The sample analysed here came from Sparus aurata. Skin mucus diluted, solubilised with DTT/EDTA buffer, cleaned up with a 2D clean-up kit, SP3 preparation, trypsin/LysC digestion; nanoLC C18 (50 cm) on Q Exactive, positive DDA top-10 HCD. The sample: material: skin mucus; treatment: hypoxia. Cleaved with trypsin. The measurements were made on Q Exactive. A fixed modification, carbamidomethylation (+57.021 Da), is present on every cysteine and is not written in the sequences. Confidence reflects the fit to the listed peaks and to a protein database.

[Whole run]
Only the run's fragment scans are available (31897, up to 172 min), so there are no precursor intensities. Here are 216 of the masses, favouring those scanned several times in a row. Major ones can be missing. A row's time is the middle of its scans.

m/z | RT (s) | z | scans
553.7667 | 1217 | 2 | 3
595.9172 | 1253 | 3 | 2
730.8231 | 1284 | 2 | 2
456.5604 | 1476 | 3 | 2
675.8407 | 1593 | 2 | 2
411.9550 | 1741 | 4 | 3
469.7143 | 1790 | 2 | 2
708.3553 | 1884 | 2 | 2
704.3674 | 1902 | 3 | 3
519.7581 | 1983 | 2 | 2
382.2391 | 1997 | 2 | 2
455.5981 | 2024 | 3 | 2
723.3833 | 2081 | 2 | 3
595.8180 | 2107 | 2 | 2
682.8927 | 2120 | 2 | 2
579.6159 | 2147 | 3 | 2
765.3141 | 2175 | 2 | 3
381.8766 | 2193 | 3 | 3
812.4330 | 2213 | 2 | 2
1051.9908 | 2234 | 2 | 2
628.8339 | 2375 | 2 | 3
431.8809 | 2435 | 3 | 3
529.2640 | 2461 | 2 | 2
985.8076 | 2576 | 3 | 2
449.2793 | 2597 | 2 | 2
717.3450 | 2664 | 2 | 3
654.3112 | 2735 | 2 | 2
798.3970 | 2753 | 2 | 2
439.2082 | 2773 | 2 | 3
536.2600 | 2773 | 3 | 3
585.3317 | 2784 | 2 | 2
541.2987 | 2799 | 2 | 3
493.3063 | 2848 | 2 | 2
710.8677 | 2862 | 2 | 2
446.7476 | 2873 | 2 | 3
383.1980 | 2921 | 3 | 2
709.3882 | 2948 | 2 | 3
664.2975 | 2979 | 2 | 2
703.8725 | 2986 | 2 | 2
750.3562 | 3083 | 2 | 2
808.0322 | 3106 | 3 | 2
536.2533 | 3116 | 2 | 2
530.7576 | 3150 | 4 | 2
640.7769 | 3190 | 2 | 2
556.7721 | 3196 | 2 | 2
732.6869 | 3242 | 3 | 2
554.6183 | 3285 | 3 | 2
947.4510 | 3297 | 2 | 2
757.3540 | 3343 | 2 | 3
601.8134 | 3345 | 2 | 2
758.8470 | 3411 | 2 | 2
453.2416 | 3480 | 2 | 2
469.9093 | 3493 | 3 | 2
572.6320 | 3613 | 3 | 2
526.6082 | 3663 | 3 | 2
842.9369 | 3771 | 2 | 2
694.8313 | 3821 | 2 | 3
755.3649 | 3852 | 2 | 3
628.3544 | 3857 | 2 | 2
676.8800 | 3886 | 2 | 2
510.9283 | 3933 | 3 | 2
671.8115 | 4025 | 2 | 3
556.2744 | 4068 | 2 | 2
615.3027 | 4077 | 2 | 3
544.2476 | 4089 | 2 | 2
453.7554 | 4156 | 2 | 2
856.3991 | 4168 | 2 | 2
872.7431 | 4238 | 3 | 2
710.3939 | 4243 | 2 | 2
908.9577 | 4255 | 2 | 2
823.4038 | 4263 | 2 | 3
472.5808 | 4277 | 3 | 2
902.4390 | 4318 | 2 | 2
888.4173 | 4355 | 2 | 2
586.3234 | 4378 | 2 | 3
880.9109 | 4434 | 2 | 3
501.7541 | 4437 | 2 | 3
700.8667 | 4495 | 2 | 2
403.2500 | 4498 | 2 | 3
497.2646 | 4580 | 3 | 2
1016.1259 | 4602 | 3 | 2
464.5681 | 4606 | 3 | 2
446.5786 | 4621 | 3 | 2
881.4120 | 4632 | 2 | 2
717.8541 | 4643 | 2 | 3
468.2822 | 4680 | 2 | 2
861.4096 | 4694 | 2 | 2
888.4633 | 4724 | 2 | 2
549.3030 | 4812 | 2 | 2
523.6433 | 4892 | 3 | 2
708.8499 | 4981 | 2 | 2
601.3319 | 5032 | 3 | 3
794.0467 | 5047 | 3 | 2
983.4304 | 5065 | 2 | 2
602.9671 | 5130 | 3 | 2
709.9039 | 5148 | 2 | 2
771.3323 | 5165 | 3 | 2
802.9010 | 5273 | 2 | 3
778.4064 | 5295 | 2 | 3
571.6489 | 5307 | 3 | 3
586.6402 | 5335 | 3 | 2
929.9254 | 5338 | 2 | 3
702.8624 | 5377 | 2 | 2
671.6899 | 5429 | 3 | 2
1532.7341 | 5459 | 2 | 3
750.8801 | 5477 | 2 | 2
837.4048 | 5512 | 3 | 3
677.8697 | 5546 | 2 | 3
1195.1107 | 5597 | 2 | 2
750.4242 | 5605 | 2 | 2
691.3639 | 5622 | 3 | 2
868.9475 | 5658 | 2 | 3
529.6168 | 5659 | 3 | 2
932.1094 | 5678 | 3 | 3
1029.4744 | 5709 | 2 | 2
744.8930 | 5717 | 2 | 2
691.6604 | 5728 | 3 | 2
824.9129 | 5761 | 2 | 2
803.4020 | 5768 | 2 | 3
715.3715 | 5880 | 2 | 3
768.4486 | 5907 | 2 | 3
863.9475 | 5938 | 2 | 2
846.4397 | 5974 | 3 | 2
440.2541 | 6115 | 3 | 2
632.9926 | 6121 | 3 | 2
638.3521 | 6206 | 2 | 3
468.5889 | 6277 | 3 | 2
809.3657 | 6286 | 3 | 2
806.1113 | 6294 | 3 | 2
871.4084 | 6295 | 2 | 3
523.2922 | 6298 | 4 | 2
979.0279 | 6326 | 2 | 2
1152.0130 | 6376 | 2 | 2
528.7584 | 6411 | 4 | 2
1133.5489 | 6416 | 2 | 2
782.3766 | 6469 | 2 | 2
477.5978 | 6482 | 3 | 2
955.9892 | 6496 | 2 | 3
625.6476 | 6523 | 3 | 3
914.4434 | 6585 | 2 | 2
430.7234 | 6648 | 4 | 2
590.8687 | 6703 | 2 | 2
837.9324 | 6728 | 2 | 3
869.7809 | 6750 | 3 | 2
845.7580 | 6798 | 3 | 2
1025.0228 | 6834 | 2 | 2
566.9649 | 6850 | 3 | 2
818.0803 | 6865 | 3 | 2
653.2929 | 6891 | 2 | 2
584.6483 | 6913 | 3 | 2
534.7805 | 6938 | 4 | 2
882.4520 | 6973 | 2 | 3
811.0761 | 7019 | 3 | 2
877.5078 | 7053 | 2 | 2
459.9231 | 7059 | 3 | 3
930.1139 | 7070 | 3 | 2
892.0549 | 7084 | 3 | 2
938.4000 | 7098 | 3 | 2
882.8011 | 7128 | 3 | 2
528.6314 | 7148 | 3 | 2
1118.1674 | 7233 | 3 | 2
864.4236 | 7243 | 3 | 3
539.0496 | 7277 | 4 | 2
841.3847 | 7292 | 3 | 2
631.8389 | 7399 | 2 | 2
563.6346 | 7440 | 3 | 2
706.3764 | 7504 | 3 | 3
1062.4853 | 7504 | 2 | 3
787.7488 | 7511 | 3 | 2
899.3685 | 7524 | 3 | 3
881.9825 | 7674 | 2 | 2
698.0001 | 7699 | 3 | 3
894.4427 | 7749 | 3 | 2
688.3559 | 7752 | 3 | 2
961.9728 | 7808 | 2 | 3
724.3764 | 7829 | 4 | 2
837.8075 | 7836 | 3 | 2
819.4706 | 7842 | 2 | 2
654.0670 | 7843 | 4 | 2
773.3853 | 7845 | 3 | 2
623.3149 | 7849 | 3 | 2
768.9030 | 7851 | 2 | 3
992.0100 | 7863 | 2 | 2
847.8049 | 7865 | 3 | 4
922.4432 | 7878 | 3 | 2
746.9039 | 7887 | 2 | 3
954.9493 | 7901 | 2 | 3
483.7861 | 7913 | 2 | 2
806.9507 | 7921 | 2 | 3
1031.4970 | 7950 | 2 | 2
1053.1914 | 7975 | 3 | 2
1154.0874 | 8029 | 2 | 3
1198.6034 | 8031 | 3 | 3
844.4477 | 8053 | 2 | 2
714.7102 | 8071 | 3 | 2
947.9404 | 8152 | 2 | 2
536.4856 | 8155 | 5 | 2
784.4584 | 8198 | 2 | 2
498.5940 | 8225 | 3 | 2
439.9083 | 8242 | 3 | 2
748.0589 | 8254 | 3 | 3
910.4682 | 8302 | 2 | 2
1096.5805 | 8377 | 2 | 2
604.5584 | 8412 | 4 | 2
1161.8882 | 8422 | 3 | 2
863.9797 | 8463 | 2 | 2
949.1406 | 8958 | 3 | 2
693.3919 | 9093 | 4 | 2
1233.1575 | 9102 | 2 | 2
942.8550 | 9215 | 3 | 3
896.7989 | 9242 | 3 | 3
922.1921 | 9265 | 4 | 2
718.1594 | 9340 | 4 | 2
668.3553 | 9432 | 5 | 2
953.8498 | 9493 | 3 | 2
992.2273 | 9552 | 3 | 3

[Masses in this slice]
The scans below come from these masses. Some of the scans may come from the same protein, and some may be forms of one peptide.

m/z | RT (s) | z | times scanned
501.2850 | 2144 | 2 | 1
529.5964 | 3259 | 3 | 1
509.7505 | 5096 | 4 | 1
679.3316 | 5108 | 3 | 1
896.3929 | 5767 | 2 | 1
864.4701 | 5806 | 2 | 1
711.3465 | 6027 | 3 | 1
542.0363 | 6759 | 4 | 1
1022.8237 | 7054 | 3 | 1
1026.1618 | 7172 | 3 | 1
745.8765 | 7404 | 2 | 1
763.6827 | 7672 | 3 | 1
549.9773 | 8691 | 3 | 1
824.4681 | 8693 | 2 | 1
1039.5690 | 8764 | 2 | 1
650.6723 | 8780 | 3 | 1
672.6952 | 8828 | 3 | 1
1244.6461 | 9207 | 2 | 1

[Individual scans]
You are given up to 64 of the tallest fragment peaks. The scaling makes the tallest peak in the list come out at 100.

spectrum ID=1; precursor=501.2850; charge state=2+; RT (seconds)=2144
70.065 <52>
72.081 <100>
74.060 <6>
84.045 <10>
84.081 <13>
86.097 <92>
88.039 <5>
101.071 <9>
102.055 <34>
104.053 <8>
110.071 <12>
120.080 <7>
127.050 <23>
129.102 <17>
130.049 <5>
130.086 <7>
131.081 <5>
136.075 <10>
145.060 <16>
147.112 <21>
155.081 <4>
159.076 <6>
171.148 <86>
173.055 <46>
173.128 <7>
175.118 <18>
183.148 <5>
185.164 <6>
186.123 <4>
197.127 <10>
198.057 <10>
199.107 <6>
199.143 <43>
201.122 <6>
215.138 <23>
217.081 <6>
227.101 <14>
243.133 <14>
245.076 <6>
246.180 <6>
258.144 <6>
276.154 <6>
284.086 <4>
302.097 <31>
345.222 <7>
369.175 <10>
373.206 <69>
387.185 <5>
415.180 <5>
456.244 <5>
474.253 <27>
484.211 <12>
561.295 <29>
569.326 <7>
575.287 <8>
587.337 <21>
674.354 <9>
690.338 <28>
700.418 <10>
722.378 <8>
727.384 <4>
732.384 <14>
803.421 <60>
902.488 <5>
Fragment annotation: y1 +R (175.118); y3 +AV (345.222); y5 +SE (561.295); y6 +E (690.338); y7 +L (803.421); y8 +V (902.488); b2 +VV (199.143); a2 (171.148); int(LE-CO) (215.138); int(ES) (217.081); int(LE) (243.133); int(SEAV) (387.185); imm(V) (72.081); imm(E-H2O) (84.045); imm(L/I) (86.097); imm(E) (102.055)
Proposed sequence: VVLESEAVR
ID confidence: high
Source protein: Coatomer subunit gamma (COPG2, A0A671Z1E9)

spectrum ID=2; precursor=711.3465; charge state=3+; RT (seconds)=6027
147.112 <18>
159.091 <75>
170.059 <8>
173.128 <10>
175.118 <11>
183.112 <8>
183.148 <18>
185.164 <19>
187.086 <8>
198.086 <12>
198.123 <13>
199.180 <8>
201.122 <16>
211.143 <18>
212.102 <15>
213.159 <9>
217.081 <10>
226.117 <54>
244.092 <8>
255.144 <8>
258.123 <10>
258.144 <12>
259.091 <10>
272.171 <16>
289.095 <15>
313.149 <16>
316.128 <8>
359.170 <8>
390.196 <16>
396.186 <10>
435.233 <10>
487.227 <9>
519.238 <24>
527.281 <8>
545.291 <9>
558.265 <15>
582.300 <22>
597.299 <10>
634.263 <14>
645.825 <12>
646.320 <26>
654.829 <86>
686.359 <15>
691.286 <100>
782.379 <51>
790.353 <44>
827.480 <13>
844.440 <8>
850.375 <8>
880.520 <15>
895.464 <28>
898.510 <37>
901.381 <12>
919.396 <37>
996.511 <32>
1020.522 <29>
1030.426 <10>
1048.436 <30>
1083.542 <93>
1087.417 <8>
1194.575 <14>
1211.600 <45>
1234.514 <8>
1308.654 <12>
Fragment annotation: y1 +K (147.112); y3 +NE (390.196); y4 +E (519.238); y5 +D (634.263); y6 +G (691.286); y7 +V (790.353); y8 +E (919.396); y9 +E (1048.436); y10 +W (1234.514); b2 +VL (213.159); b8 (827.480); b9 +A (898.510); y2-H2O (258.144); y8-H2O (901.381); y9-H2O (1030.426); b4-NH3++ (211.143); a2 (185.164); int(PNF) (359.170); int(PNFGA) (487.227); int(PNFGAA) (558.265); imm(W) (159.091)
Proposed sequence: VLKPNFGAAWEEVGDENEK
ID confidence: high
Source protein: Coatomer subunit gamma (COPG2, A0A671Z1E9)

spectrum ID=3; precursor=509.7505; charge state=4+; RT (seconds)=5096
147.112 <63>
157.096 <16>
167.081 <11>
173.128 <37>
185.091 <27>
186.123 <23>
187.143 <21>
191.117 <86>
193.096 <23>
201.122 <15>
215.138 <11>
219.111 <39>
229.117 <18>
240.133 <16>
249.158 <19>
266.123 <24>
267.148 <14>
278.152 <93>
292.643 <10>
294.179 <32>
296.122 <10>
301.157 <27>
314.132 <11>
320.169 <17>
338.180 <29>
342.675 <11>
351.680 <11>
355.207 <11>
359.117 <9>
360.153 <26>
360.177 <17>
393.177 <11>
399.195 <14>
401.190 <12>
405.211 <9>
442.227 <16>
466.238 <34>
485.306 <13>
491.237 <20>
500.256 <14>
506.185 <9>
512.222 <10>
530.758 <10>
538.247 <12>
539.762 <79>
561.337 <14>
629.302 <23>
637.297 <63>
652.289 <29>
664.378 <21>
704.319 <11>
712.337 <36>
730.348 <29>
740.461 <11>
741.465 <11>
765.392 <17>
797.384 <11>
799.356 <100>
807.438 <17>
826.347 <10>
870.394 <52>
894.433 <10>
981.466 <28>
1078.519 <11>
Fragment annotation: y1 +K (147.112); y2 +M (278.152); y3 +D (393.177); y5 +PF (637.297); y6 +K (765.392); y7 +E (894.433); y8 +S (981.466); y8++ (491.237); y9 +P (1078.519); y9++ (539.762); y9+++ (360.177); b2 +SL (201.122); b3 +H (338.180); b4 +Q (466.238); b5 +Y (629.302); b6 +T (730.348); y9-H2O++ (530.758); b3-H2O (320.169); b6-H2O (712.337); a2 (173.128); int(PS-CO) (157.096); int(PS-H2O) (167.081); int(PS) (185.091); int(TL-CO) (187.143); int(TL) (215.138); int(LD) (229.117); int(HQ) (266.123); int(PSE-H2O) (296.122); int(PSE) (314.132); int(PFD) (360.153); int(PSEK) (442.227)
Proposed sequence: SLHQYTLDPSEKPFDMK
ID confidence: high
Source protein: Coatomer subunit gamma (COPG2, A0A671Z1E9)
Likely interfering peptide: FAFNDEFK (2+, m/z 509.24): b2 (219.111); y2 (294.179); y4 (538.247); y5 (652.289); y6 (799.356); y7 (870.394)

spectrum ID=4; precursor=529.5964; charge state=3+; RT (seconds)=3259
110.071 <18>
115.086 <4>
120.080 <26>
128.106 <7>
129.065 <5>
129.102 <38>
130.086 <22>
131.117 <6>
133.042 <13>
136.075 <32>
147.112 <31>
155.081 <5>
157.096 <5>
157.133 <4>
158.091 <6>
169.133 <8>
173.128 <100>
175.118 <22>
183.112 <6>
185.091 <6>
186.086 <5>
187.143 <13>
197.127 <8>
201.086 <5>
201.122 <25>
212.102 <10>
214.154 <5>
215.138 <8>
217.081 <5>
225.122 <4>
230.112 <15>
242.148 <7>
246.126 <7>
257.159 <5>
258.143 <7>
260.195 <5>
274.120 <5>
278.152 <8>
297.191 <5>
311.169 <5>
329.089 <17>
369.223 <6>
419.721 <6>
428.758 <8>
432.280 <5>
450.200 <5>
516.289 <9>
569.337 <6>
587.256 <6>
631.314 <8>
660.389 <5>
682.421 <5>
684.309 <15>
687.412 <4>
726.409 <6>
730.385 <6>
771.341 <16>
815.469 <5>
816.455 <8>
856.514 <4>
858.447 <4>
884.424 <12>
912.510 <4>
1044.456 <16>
Fragment annotation: y1 +K (147.112); y2 +M (278.152); y4 +GD (450.200); y5 +H (587.256); y6 +P (684.309); y7 +S (771.341); y8 +I (884.424); y9 +C (1044.456); b2 +TV (201.122); b3 +G (258.143); y1-H2O (129.102); y1-NH3 (130.086); b2-H2O (183.112); b4-H2O (311.169); a2 (173.128); int(GA) (129.065); int(VG) (157.096); int(SP) (185.091); int(TL-CO) (187.143); int(TL-H2O) (197.127); int(GAT-H2O) (212.102); int(TL) (215.138); int(GAT) (230.112); int(LC-CO) (246.126); int(LC) (274.120); imm(H) (110.071); imm(C(cam)) (133.042)
Proposed sequence: TVGATLCISPHGDMK
ID confidence: high
Source protein: Betaine--homocysteine S-methyltransferase 1-like (LOC115582329, A0A671UZA2)

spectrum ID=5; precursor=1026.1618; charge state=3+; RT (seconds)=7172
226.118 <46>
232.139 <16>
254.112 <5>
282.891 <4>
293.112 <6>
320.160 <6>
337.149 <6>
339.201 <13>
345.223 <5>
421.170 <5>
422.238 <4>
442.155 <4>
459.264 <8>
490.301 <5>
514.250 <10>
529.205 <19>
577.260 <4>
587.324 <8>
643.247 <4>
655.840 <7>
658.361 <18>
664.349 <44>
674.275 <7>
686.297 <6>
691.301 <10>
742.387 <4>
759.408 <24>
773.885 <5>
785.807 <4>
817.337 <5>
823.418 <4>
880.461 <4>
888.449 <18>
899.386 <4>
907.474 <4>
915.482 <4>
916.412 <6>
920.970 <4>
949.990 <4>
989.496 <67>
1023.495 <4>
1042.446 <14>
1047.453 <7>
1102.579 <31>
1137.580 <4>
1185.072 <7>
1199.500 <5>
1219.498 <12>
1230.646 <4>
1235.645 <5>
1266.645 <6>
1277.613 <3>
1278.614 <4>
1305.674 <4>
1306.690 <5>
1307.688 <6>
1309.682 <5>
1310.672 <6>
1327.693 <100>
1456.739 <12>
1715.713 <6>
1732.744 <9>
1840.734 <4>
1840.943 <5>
Fragment annotation: nothing assigned
Proposed sequence: unidentified

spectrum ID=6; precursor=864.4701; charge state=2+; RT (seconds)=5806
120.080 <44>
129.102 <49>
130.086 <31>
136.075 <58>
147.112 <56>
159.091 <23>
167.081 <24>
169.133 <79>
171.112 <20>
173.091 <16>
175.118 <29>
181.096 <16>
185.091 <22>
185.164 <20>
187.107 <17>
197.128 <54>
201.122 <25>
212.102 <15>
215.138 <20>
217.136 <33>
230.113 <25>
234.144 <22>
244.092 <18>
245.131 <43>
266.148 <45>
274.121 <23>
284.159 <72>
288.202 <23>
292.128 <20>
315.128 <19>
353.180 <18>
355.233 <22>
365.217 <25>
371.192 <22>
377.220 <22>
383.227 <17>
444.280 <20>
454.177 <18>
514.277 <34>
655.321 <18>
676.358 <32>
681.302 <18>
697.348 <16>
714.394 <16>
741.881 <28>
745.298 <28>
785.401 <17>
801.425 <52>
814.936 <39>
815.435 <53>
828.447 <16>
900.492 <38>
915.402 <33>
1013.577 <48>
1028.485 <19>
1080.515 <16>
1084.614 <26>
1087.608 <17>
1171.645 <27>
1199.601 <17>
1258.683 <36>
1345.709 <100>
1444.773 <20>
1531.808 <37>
Fragment annotation: y1 +K (147.112); y3 +MV (377.220); y4 +H (514.277); y6 +SL (714.394); y7 +S (801.425); y8 +V (900.492); y9 +L (1013.577); y10 +A (1084.614); y11 +S (1171.645); y12 +S (1258.683); y13 +S (1345.709); y14 +V (1444.773); y15 +S (1531.808); y16++ +P (814.936); b2 +VP (197.128); b3 +S (284.159); b4 +V (383.227); b9 (828.447); b14++ (676.358); b15++ +M (741.881); y1-H2O (129.102); y1-NH3 (130.086); b3-H2O (266.148); b4-H2O (365.217); b8-H2O (697.348); a2 (169.133); a4 (355.233); int(PS-H2O) (167.081); int(PS) (185.091); int(SV) (187.107); int(SL) (201.122); int(PSVS) (371.192); y16++ isotope (815.435)
Proposed sequence: VPSVSSSALVSSLHMVK
ID confidence: high
Source protein: Coatomer subunit gamma (COPG2, A0A671Z1E9)

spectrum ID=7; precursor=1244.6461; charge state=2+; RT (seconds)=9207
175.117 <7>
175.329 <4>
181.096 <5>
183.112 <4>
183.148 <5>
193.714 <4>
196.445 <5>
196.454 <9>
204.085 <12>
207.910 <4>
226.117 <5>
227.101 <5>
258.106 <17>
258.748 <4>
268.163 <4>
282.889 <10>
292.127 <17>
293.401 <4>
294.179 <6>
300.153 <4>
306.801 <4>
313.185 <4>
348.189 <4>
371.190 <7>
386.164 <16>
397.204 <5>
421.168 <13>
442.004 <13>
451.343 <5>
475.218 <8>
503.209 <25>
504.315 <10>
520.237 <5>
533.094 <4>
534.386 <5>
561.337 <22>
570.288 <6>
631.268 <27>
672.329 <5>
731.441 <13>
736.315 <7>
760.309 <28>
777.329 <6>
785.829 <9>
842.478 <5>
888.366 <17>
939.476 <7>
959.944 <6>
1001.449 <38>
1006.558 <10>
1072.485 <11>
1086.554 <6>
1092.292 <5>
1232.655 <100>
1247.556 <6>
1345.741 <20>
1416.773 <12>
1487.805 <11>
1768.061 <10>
Fragment annotation: y2 +FK (294.179); y4 +PL (504.315); y5 +G (561.337); y7 +GL (731.441); y9 +FQ (1006.558); y11 +PE (1232.655); y12 +I (1345.741); y13 +A (1416.773); y14 +A (1487.805); b4 (503.209); b5 +Q (631.268); b6 +E (760.309); b7 +Q (888.366); b8 +L (1001.449); b9 +A (1072.485); y8-NH3 (842.478); a4 (475.218); int(PE) (227.101); int(QE) (258.106); int(LGP) (268.163); int(YQ) (292.127); int(QLA) (313.185); int(EQL) (371.190); int(QEQ) (386.164); int(YQE) (421.168); int(DIYQ) (520.237); int(PEFQGL) (672.329)
Proposed sequence: [Gln->pyro-Glu]-QDIYQEQLAAIPEFQGLGPLFK
ID confidence: high
Source protein: Coatomer subunit gamma (COPG2, A0A671Z1E9)

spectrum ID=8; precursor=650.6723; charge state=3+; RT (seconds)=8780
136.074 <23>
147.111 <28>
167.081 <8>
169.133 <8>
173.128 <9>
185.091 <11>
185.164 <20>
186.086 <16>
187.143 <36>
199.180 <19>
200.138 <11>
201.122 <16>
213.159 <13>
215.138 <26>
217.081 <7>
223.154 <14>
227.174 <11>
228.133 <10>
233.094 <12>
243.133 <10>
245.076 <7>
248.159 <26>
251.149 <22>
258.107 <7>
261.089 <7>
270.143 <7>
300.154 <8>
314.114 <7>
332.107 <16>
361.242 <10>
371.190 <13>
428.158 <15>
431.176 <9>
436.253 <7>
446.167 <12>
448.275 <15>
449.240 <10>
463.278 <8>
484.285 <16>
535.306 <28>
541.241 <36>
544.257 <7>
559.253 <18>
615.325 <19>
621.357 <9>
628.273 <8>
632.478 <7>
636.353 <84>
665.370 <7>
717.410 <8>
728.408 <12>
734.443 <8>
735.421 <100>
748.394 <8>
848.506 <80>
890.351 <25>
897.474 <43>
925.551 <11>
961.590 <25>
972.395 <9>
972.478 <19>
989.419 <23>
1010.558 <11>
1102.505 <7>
Fragment annotation: y1 +K (147.111); y2 +T (248.159); y3 +L (361.242); y4 +S (448.275); y5 +S (535.306); y6 +T (636.353); y7 +V (735.421); y8 +I (848.506); y9 +I (961.590); b2 +EM (261.089); b4 +AN (446.167); b5 +I (559.253); b8 +SED (890.351); b9 +V (989.419); b10 +I (1102.505); y7-H2O (717.410); b3-H2O (314.114); b4-H2O (428.158); b5-H2O (541.241); b6-H2O (628.273); b9-NH3 (972.395); a2 (233.094); int(IS-CO) (173.128); int(VI-CO) (185.164); int(AN) (186.086); int(LT-CO) (187.143); int(II-CO) (199.180); int(NI-CO) (200.138); int(IS) (201.122); int(VI) (213.159); int(LT) (215.138); int(SE) (217.081); int(II) (227.174); int(NI) (228.133); int(ED) (245.076); int(SED) (332.107); int(SEDV) (431.176)
Proposed sequence: EMANISEDVIIVTSSLTK
ID confidence: high
Source protein: Coatomer subunit gamma (COPG2, A0A671Z1E9)

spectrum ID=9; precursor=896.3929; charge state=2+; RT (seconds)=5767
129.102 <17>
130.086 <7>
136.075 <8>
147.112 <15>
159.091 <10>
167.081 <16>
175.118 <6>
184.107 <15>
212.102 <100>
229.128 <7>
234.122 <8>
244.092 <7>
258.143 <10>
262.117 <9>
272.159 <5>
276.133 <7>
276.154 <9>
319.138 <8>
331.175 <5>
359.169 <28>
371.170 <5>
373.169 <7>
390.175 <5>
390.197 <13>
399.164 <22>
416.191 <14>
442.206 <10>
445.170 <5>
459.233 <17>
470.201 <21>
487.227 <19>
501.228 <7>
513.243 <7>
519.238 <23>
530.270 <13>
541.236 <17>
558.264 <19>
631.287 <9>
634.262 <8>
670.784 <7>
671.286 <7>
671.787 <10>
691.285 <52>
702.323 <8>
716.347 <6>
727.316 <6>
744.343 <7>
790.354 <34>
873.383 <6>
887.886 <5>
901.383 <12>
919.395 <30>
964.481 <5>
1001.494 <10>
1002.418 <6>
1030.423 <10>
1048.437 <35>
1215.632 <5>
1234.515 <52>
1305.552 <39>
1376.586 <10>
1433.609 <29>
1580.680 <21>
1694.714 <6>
Against scan 2, this peptide measures about 340.25 Da lighter. Shared peaks include that scan's y3, y4, y5, y6, y7, y8, y9 and y10. Moved by the same mass: scan 2's b8 to 487.227 (b5 here), b9 to 558.264 (b6 here).
Fragment annotation: y1 +K (147.112); y2 +E (276.154); y3 +N (390.197); y4 +E (519.238); y5 +D (634.262); y6 +G (691.285); y7 +V (790.354); y8 +E (919.395); y9 +E (1048.437); y10 +W (1234.515); y11 +A (1305.552); y12 +A (1376.586); y13 +G (1433.609); y14 +F (1580.680); y15 +N (1694.714); b2 +PN (212.102); b3 +F (359.169); b4 +G (416.191); b5 +A (487.227); b6 +A (558.264); b7 +W (744.343); b8 +E (873.383); b9 +E (1002.418); y1-H2O (129.102); y1-NH3 (130.086); y2-H2O (258.143); y3-NH3 (373.169); y4-H2O (501.228); y8-H2O (901.383); y9-H2O (1030.423); b4-NH3 (399.164); b5-NH3 (470.201); b6-NH3 (541.236); b7-NH3 (727.316); a2 (184.107); a3 (331.175); a5 (459.233); a6 (530.270); a7 (716.347); int(NF-CO) (234.122); int(EN) (244.092); int(NF) (262.117); int(FGA) (276.133); int(NFG) (319.138); int(NFGA) (390.175); int(WEE) (445.170); imm(W) (159.091)
Proposed sequence: PNFGAAWEEVGDENEK
ID confidence: high
Source protein: Coatomer subunit gamma (COPG2, A0A671Z1E9)

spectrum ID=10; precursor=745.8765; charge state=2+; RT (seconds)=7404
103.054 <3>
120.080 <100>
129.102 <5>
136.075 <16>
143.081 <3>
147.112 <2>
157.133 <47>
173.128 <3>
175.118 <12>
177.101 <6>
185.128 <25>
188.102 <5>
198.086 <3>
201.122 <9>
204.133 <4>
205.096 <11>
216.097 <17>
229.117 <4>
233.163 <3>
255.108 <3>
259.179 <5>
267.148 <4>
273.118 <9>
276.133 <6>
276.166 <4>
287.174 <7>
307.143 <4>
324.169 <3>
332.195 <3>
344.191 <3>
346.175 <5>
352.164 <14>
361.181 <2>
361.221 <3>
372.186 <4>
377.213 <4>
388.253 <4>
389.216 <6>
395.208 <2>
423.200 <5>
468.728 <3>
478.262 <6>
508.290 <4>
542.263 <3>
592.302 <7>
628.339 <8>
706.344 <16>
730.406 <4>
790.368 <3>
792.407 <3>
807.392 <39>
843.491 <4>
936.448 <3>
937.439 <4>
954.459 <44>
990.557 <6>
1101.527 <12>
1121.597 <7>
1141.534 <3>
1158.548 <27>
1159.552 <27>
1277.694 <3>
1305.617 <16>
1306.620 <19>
Fragment annotation: y1 +R (175.118); y2 +T (276.166); y3 +T (377.213); y4 +T (478.262); y5 +N (592.302); y6 +N (706.344); y7 +T (807.392); y8 +F (954.459); y9 +F (1101.527); y10 +G (1158.548); y11 +F (1305.617); b2 +AI (185.128); b3 +F (332.195); b4 +G (389.216); y7-NH3 (790.368); y8-H2O (936.448); y8-NH3 (937.439); y8-H2O++ (468.728); y9-H2O++ (542.263); a2 (157.133); a4 (361.221); int(FG-CO) (177.101); int(TN-CO) (188.102); int(TN-H2O) (198.086); int(FG) (205.096); int(TN) (216.097); int(FGF) (352.164); imm(F) (120.080); y10 isotope (1159.552); y11 isotope (1306.620)
Proposed sequence: AIFGFFTNNTTTR picked at isotope +1
ID confidence: high
Source protein: 26S proteasome non-ATPase regulatory subunit 3 (PSMD3, A0A671WHM3)

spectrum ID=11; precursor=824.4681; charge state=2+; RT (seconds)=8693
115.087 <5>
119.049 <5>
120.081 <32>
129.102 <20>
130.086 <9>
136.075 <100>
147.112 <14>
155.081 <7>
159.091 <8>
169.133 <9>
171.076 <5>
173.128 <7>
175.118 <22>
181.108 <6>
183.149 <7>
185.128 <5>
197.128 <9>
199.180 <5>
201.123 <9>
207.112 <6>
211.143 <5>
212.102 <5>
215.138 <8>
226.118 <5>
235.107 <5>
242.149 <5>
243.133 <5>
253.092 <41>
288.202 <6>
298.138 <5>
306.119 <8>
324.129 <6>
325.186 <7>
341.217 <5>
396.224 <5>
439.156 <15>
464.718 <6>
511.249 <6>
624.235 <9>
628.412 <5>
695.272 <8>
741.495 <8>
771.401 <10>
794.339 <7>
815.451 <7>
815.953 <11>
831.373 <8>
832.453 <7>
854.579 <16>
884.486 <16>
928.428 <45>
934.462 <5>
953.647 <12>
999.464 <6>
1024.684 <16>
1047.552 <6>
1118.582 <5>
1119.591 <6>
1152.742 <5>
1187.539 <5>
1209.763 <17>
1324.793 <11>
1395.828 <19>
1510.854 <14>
Fragment annotation: y1 +R (175.118); y2 +L (288.202); y5 +NLL (628.412); y6 +L (741.495); y7 +L (854.579); y8 +V (953.647); y9 +A (1024.684); y10 +Q (1152.742); y11 +G (1209.763); y12 +D (1324.793); y13 +A (1395.828); y14 +D (1510.854); b2 +HD (253.092); b3 +A (324.129); b4 +D (439.156); b6 +GQ (624.235); b7 +A (695.272); b8 +V (794.339); b3-H2O (306.119); p-H2O++ (815.451); p-NH3++ (815.953); int(LLN) (341.217)
Proposed sequence: HDADGQAVLLNLLLR
ID confidence: fairly high
Source protein: 26S proteasome non-ATPase regulatory subunit 3 (PSMD3, A0A671WHM3)
Likely interfering peptide: IPVQADFLYAYSTAPGYYSWR (3+, m/z 823.40): b2 (211.143); b7 (771.401); y6 (831.373); b8 (884.486); y7 (928.428); y8 (999.464); b9 (1047.552); b10 (1118.582); y10 (1187.539)

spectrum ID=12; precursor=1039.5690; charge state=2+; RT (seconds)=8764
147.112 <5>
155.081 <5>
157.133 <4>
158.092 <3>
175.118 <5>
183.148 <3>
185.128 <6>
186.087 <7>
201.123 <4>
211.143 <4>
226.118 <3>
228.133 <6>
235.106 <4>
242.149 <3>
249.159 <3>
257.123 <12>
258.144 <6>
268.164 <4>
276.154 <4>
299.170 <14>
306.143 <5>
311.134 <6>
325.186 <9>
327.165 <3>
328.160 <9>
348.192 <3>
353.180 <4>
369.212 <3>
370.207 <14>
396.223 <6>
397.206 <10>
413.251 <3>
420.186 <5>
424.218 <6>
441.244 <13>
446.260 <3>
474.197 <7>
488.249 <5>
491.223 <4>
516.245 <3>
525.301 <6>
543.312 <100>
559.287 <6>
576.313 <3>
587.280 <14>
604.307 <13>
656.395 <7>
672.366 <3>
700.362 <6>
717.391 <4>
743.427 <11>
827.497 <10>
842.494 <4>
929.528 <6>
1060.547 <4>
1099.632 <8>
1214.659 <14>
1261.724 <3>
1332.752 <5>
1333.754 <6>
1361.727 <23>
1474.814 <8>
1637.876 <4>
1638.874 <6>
Fragment annotation: y1 +K (147.112); y2 +E (276.154); y4 +GL (446.260); y5 +P (543.312); y6 +I (656.395); y7 +S (743.427); y8 +V (842.494); y9 +S (929.528); y11 +GL (1099.632); y12 +N[Deamidated] (1214.659); y13 +F (1361.727); y14 +I (1474.814); y15 +Y (1637.876); b2 +AL (185.128); b3 +N (299.170); b4 +A (370.207); b5 +A (441.244); b6 +Y (604.307); b7 +I (717.391); y2-H2O (258.144); y5-H2O (525.301); y13-H2O++ (672.366); b4-NH3 (353.180); b5-NH3 (424.218); b6-NH3 (587.280); b7-NH3 (700.362); a2 (157.133); a5 (413.251); a6 (576.313); int(PG) (155.081); int(NA-CO) (158.092); int(IP-CO) (183.148); int(NA) (186.087); int(LS) (201.123); int(IP) (211.143); int(LN) (228.133); int(AY) (235.106); int(NAA) (257.123); int(IPG) (268.164); int(AAY) (306.143); int(AYI) (348.192); int(PGLE) (397.206); int(NAAY) (420.186); y15 isotope (1638.874)
Proposed sequence: ALNAAYIFN[Deamidated]GLSVSIPGLEK
ID confidence: fairly high
Source protein: Coatomer subunit gamma (COPG2, A0A671Z1E9)

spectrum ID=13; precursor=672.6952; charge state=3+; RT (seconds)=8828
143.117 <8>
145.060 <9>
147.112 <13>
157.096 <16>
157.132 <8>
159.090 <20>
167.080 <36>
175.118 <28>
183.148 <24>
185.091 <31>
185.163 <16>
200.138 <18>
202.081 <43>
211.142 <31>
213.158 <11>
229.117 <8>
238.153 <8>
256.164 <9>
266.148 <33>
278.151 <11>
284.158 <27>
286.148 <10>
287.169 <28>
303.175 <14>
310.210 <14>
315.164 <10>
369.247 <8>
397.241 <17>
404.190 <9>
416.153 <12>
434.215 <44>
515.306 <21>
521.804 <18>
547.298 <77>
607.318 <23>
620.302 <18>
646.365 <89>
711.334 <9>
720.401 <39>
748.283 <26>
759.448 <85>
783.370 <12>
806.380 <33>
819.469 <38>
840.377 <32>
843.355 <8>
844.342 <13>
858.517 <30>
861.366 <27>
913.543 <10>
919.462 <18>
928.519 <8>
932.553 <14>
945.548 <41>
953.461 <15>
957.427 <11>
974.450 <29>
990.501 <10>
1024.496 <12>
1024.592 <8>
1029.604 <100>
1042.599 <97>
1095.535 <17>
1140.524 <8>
Fragment annotation: y1 +R (175.118); y2 +Q (303.175); y3 +M (434.215); y4 +L (547.298); y5 +V (646.365); y6 +L (759.448); y7 +V (858.517); y8 +S (945.548); y9 +P (1042.599); y9++ (521.804); b4 (404.190); b7 +NDD (748.283); b8 +L (861.366); b9 +L (974.450); y2-NH3 (286.148); y8-NH3 (928.519); y9-H2O (1024.592); b8-H2O (843.355); b8-NH3 (844.342); b9-NH3 (957.427); b11-H2O (1140.524); int(PS-CO) (157.096); int(PS-H2O) (167.080); int(LP-CO) (183.148); int(PS) (185.091); int(VL-CO) (185.163); int(LP) (211.142); int(VL) (213.158); int(DL) (229.117); int(PSV-H2O) (266.148); int(PSV) (284.158); int(LPSV) (397.241)
Proposed sequence: FGAQNDDLLPSVLVLMQR
ID confidence: fairly high
Source protein: Coatomer subunit gamma (COPG2, A0A671Z1E9)

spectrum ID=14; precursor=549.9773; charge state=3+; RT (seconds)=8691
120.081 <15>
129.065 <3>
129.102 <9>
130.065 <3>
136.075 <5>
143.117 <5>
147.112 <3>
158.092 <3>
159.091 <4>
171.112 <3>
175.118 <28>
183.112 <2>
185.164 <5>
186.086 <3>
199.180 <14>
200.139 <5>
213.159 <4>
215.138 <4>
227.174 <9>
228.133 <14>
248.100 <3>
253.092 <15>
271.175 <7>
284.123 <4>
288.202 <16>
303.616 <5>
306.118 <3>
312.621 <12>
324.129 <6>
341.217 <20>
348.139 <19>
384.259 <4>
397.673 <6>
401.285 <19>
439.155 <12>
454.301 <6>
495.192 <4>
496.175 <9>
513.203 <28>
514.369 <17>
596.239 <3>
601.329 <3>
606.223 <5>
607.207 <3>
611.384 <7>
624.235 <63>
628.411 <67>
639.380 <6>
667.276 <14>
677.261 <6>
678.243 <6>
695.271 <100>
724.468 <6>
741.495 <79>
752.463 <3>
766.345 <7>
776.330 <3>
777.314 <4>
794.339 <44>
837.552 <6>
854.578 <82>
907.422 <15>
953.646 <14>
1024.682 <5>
Same neutral mass as scan 11, in a different charge state and at about the same time. Shared peaks include that scan's b8, y1, y2, y5, y6, y7, y8 and y9.
Fragment annotation: y1 +R (175.118); y2 +L (288.202); y3 +L (401.285); y4 +L (514.369); y5 +N (628.411); y6 +L (741.495); y7 +L (854.578); y8 +V (953.646); y9 +A (1024.682); b2 +HD (253.092); b3 +A (324.129); b4 +D (439.155); b5 +G (496.175); b6 +Q (624.235); b6++ (312.621); b7 +A (695.271); b7++ (348.139); b8 +V (794.339); b8++ (397.673); b9 +L (907.422); y1-NH3 (158.092); y2-NH3 (271.175); y3-NH3 (384.259); y5-NH3 (611.384); y6-NH3 (724.468); y7-NH3 (837.552); b3-H2O (306.118); b6-H2O (606.223); b6-NH3 (607.207); b6-H2O++ (303.616); b7-H2O (677.261); b7-NH3 (678.243); b8-H2O (776.330); b8-NH3 (777.314); a6 (596.239); a7 (667.276); a8 (766.345); int(AV-CO) (143.117); int(AV) (171.112); int(VL-CO) (185.164); int(GQ) (186.086); int(LL-CO) (199.180); int(LN-CO) (200.139); int(VL) (213.159); int(LL) (227.174); int(LN) (228.133); int(LLN) (341.217); int(LLNL) (454.301)
Proposed sequence: HDADGQAVLLNLLLR
ID confidence: high
Source protein: 26S proteasome non-ATPase regulatory subunit 3 (PSMD3, A0A671WHM3)

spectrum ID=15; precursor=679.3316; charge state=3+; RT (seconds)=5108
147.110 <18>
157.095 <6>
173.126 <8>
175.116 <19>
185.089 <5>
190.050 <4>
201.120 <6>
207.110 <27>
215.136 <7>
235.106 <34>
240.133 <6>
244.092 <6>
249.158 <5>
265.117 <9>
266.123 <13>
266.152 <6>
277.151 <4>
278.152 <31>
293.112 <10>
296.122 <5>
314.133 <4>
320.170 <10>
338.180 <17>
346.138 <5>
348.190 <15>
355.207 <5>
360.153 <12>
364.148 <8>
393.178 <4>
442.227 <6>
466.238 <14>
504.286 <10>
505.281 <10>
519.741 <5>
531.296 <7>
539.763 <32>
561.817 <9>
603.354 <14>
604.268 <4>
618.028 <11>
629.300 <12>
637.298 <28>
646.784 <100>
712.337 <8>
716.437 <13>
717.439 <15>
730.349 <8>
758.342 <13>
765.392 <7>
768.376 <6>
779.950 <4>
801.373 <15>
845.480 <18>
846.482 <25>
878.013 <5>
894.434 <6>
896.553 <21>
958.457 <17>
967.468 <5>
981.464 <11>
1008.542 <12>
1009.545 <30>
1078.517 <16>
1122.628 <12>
The same neutral mass as scan 3, in a different charge state and at about the same time. Shared peaks include scan 3's y2, y3, y5, y6, y7, y8, y9 and y9++.
Fragment annotation: y1 +K (147.110); y2 +M (278.152); y3 +D (393.178); y5 +PF (637.298); y6 +K (765.392); y7 +E (894.434); y8 +S (981.464); y9 +P (1078.517); y9++ (539.763); b2 +SL (201.120); b3 +H (338.180); b4 +Q (466.238); b5 +Y (629.300); b6 +T (730.349); b8 +LD (958.457); b3-H2O (320.170); b6-H2O (712.337); b9-NH3++ (519.741); a2 (173.126); int(PSE-H2O) (296.122); int(PSE) (314.133); int(PFD) (360.153); int(PSEK) (442.227)
Proposed sequence: SLHQYTLDPSEKPFDMK
ID confidence: high
Source protein: Coatomer subunit gamma (COPG2, A0A671Z1E9)
Likely interfering peptide: SFLYEIVSNKR (2+, m/z 678.37): y1 (175.116); b2 (235.106); b3 (348.190); y4 (504.286); y5 (603.354); y6 (716.437); y7 (845.480); y8 (1008.542)

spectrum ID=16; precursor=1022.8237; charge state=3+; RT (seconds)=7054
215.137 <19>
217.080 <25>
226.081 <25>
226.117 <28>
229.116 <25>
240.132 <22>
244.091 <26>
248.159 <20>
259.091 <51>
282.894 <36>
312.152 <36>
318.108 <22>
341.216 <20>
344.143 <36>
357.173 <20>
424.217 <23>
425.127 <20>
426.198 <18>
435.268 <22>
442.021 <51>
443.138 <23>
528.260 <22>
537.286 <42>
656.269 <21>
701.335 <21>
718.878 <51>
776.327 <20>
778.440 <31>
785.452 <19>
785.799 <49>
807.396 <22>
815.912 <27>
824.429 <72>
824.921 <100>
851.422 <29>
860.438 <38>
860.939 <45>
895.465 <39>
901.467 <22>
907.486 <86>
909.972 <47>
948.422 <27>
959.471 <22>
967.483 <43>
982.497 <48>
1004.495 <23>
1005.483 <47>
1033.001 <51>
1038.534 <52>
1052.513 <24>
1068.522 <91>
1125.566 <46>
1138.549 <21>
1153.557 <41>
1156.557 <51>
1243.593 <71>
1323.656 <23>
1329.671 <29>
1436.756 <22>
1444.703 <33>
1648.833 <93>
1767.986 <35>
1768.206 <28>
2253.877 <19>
Fragment annotation: y9 (901.467); y10 +H (1038.534); y11 +D (1153.557); y13 +GI (1323.656); y14 +L (1436.756); y14++ (718.878); y16 +PD (1648.833); y16++ (824.921); y17++ +A (860.438); y18++ +V (909.972); y19++ +D (967.483); y20++ +M (1033.001); y21++ +A (1068.522); b2 +EE (259.091); y16-H2O++ (815.912); y17-H2O++ (851.422); int(AMD) (318.108); int(VED) (344.143); y17++ isotope (860.939)
Proposed sequence: EEVEDSELAMDVAPDLGIDHNATAVAAQR
ID confidence: fairly high
Source protein: Cleavage and polyadenylation specificity factor subunit 2 (CPSF2, A0A671TW40)

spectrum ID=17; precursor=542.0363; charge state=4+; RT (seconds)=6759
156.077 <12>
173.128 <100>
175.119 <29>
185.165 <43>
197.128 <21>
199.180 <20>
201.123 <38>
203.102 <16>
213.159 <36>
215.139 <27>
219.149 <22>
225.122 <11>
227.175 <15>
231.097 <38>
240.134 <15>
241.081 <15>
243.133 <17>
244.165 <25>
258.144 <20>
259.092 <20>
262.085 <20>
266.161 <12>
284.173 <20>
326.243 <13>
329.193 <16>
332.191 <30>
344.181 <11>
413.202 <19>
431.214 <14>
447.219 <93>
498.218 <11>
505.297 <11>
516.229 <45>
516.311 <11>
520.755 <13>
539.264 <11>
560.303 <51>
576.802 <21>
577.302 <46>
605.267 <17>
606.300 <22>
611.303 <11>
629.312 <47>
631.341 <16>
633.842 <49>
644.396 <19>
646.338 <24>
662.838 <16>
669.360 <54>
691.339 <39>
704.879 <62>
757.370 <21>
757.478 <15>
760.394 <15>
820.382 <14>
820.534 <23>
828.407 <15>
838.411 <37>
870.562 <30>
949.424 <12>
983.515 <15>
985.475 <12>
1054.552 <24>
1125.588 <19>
Fragment annotation: y2 +HK (284.173); y10++ (577.302); y11++ +L (633.842); y12++ +A (669.360); y13++ +A (704.879); b2 +KE (258.144); b4 +EE (516.229); b5 +L (629.312); b6 +Q (757.370); b7 +A (828.407); y2-H2O (266.161); y14-NH3++ (760.394); b2-H2O (240.134); b4-H2O (498.218); b5-H2O (611.303)
Proposed sequence: KEEELQAALARIEEEAAHK
ID confidence: fairly high
Source protein: Myosin-9 (MYH9, A0A671YF00)

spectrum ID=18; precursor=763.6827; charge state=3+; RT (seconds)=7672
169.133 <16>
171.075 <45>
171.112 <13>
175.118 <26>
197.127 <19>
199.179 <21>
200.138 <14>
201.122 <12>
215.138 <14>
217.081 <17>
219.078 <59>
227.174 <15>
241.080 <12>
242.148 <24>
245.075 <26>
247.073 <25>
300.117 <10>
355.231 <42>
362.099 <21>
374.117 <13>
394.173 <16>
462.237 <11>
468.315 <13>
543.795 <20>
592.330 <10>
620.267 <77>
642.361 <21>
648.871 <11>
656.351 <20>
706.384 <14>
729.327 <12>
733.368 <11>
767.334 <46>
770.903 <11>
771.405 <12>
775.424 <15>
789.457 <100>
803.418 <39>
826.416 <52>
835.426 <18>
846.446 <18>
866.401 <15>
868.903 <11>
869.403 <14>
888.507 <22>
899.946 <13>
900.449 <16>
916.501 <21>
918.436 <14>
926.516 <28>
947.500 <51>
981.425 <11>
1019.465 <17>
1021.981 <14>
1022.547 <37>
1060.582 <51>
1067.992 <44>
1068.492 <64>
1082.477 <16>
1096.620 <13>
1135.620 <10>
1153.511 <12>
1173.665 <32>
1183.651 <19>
Fragment annotation: y1 +R (175.118); y7 (789.457); y8 +H (926.516); y10 +GL (1096.620); y11 +S (1183.651); y11++ (592.330); y12++ +L (648.871); y13++ +D (706.384); y14++ +E (770.903); y15++ +E (835.426); y16++ +E (899.946); y18++ +DE (1021.981); b2 +DM (247.073); b3 +D (362.099); y15-H2O++ (826.416); a2 (219.078); int(GAL) (242.148); int(GALL) (355.231); int(DEE) (374.117); y14++ isotope (771.405); y16++ isotope (900.449)
Proposed sequence: DMDEEEEDLSGLHPGALLYR
ID confidence: high
Source protein: Arf-GAP with coiled-coil, ANK repeat and PH domain-containing protein (ACAP1, A0A671W8P3)
Likely interfering peptide: NLLQHGYPVIATDVFPESCK (3+, m/z 763.38): y3 (394.173); y5 (620.267); y6 (767.334); y7 (866.401); y8 (981.425); y9 (1082.477); b10 (1135.620); y10 (1153.511)

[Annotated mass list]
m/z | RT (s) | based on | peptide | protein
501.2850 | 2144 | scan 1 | VVLESEAVR | COPG2
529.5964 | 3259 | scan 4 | TVGATLCISPHGDMK | Betaine--homocysteine S-methyltransferase 1-like (A0A671UZA2)
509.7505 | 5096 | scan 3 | SLHQYTLDPSEKPFDMK | COPG2
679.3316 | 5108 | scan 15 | SLHQYTLDPSEKPFDMK | COPG2
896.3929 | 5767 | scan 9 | PNFGAAWEEVGDENEK | COPG2
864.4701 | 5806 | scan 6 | VPSVSSSALVSSLHMVK | COPG2
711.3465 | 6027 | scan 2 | VLKPNFGAAWEEVGDENEK | COPG2
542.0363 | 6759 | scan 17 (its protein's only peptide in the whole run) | KEEELQAALARIEEEAAHK | MYH9 (rests on one peptide)
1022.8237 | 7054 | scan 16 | EEVEDSELAMDVAPDLGIDHNATAVAAQR | CPSF2
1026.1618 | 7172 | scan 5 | unknown | -
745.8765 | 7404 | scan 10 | AIFGFFTNNTTTR picked at isotope +1 | PSMD3
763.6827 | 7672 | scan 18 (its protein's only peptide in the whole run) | DMDEEEEDLSGLHPGALLYR | ACAP1 (rests on one peptide)
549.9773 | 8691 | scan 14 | HDADGQAVLLNLLLR | PSMD3
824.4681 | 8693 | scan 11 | HDADGQAVLLNLLLR | PSMD3
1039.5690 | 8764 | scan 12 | ALNAAYIFN[Deamidated]GLSVSIPGLEK | COPG2
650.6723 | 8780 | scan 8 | EMANISEDVIIVTSSLTK | COPG2
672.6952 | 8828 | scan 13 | FGAQNDDLLPSVLVLMQR | COPG2
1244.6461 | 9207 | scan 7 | [Gln->pyro-Glu]-QDIYQEQLAAIPEFQGLGPLFK | COPG2

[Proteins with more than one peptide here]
- Scans 1, 2, 3, 6, 7, 8, 9, 12, 13 and 15: 9 peptides of Coatomer subunit gamma (COPG2, A0A671Z1E9). These scans cover residues 94-111, 152-168, 480-488, 498-515, 541-577, 610-631 and 766-784 of its 873 residues.
- Scans 10, 11 and 14: 2 peptides of 26S proteasome non-ATPase regulatory subunit 3 (PSMD3, A0A671WHM3). These scans cover residues 100-112 and 227-241 of its 519 residues.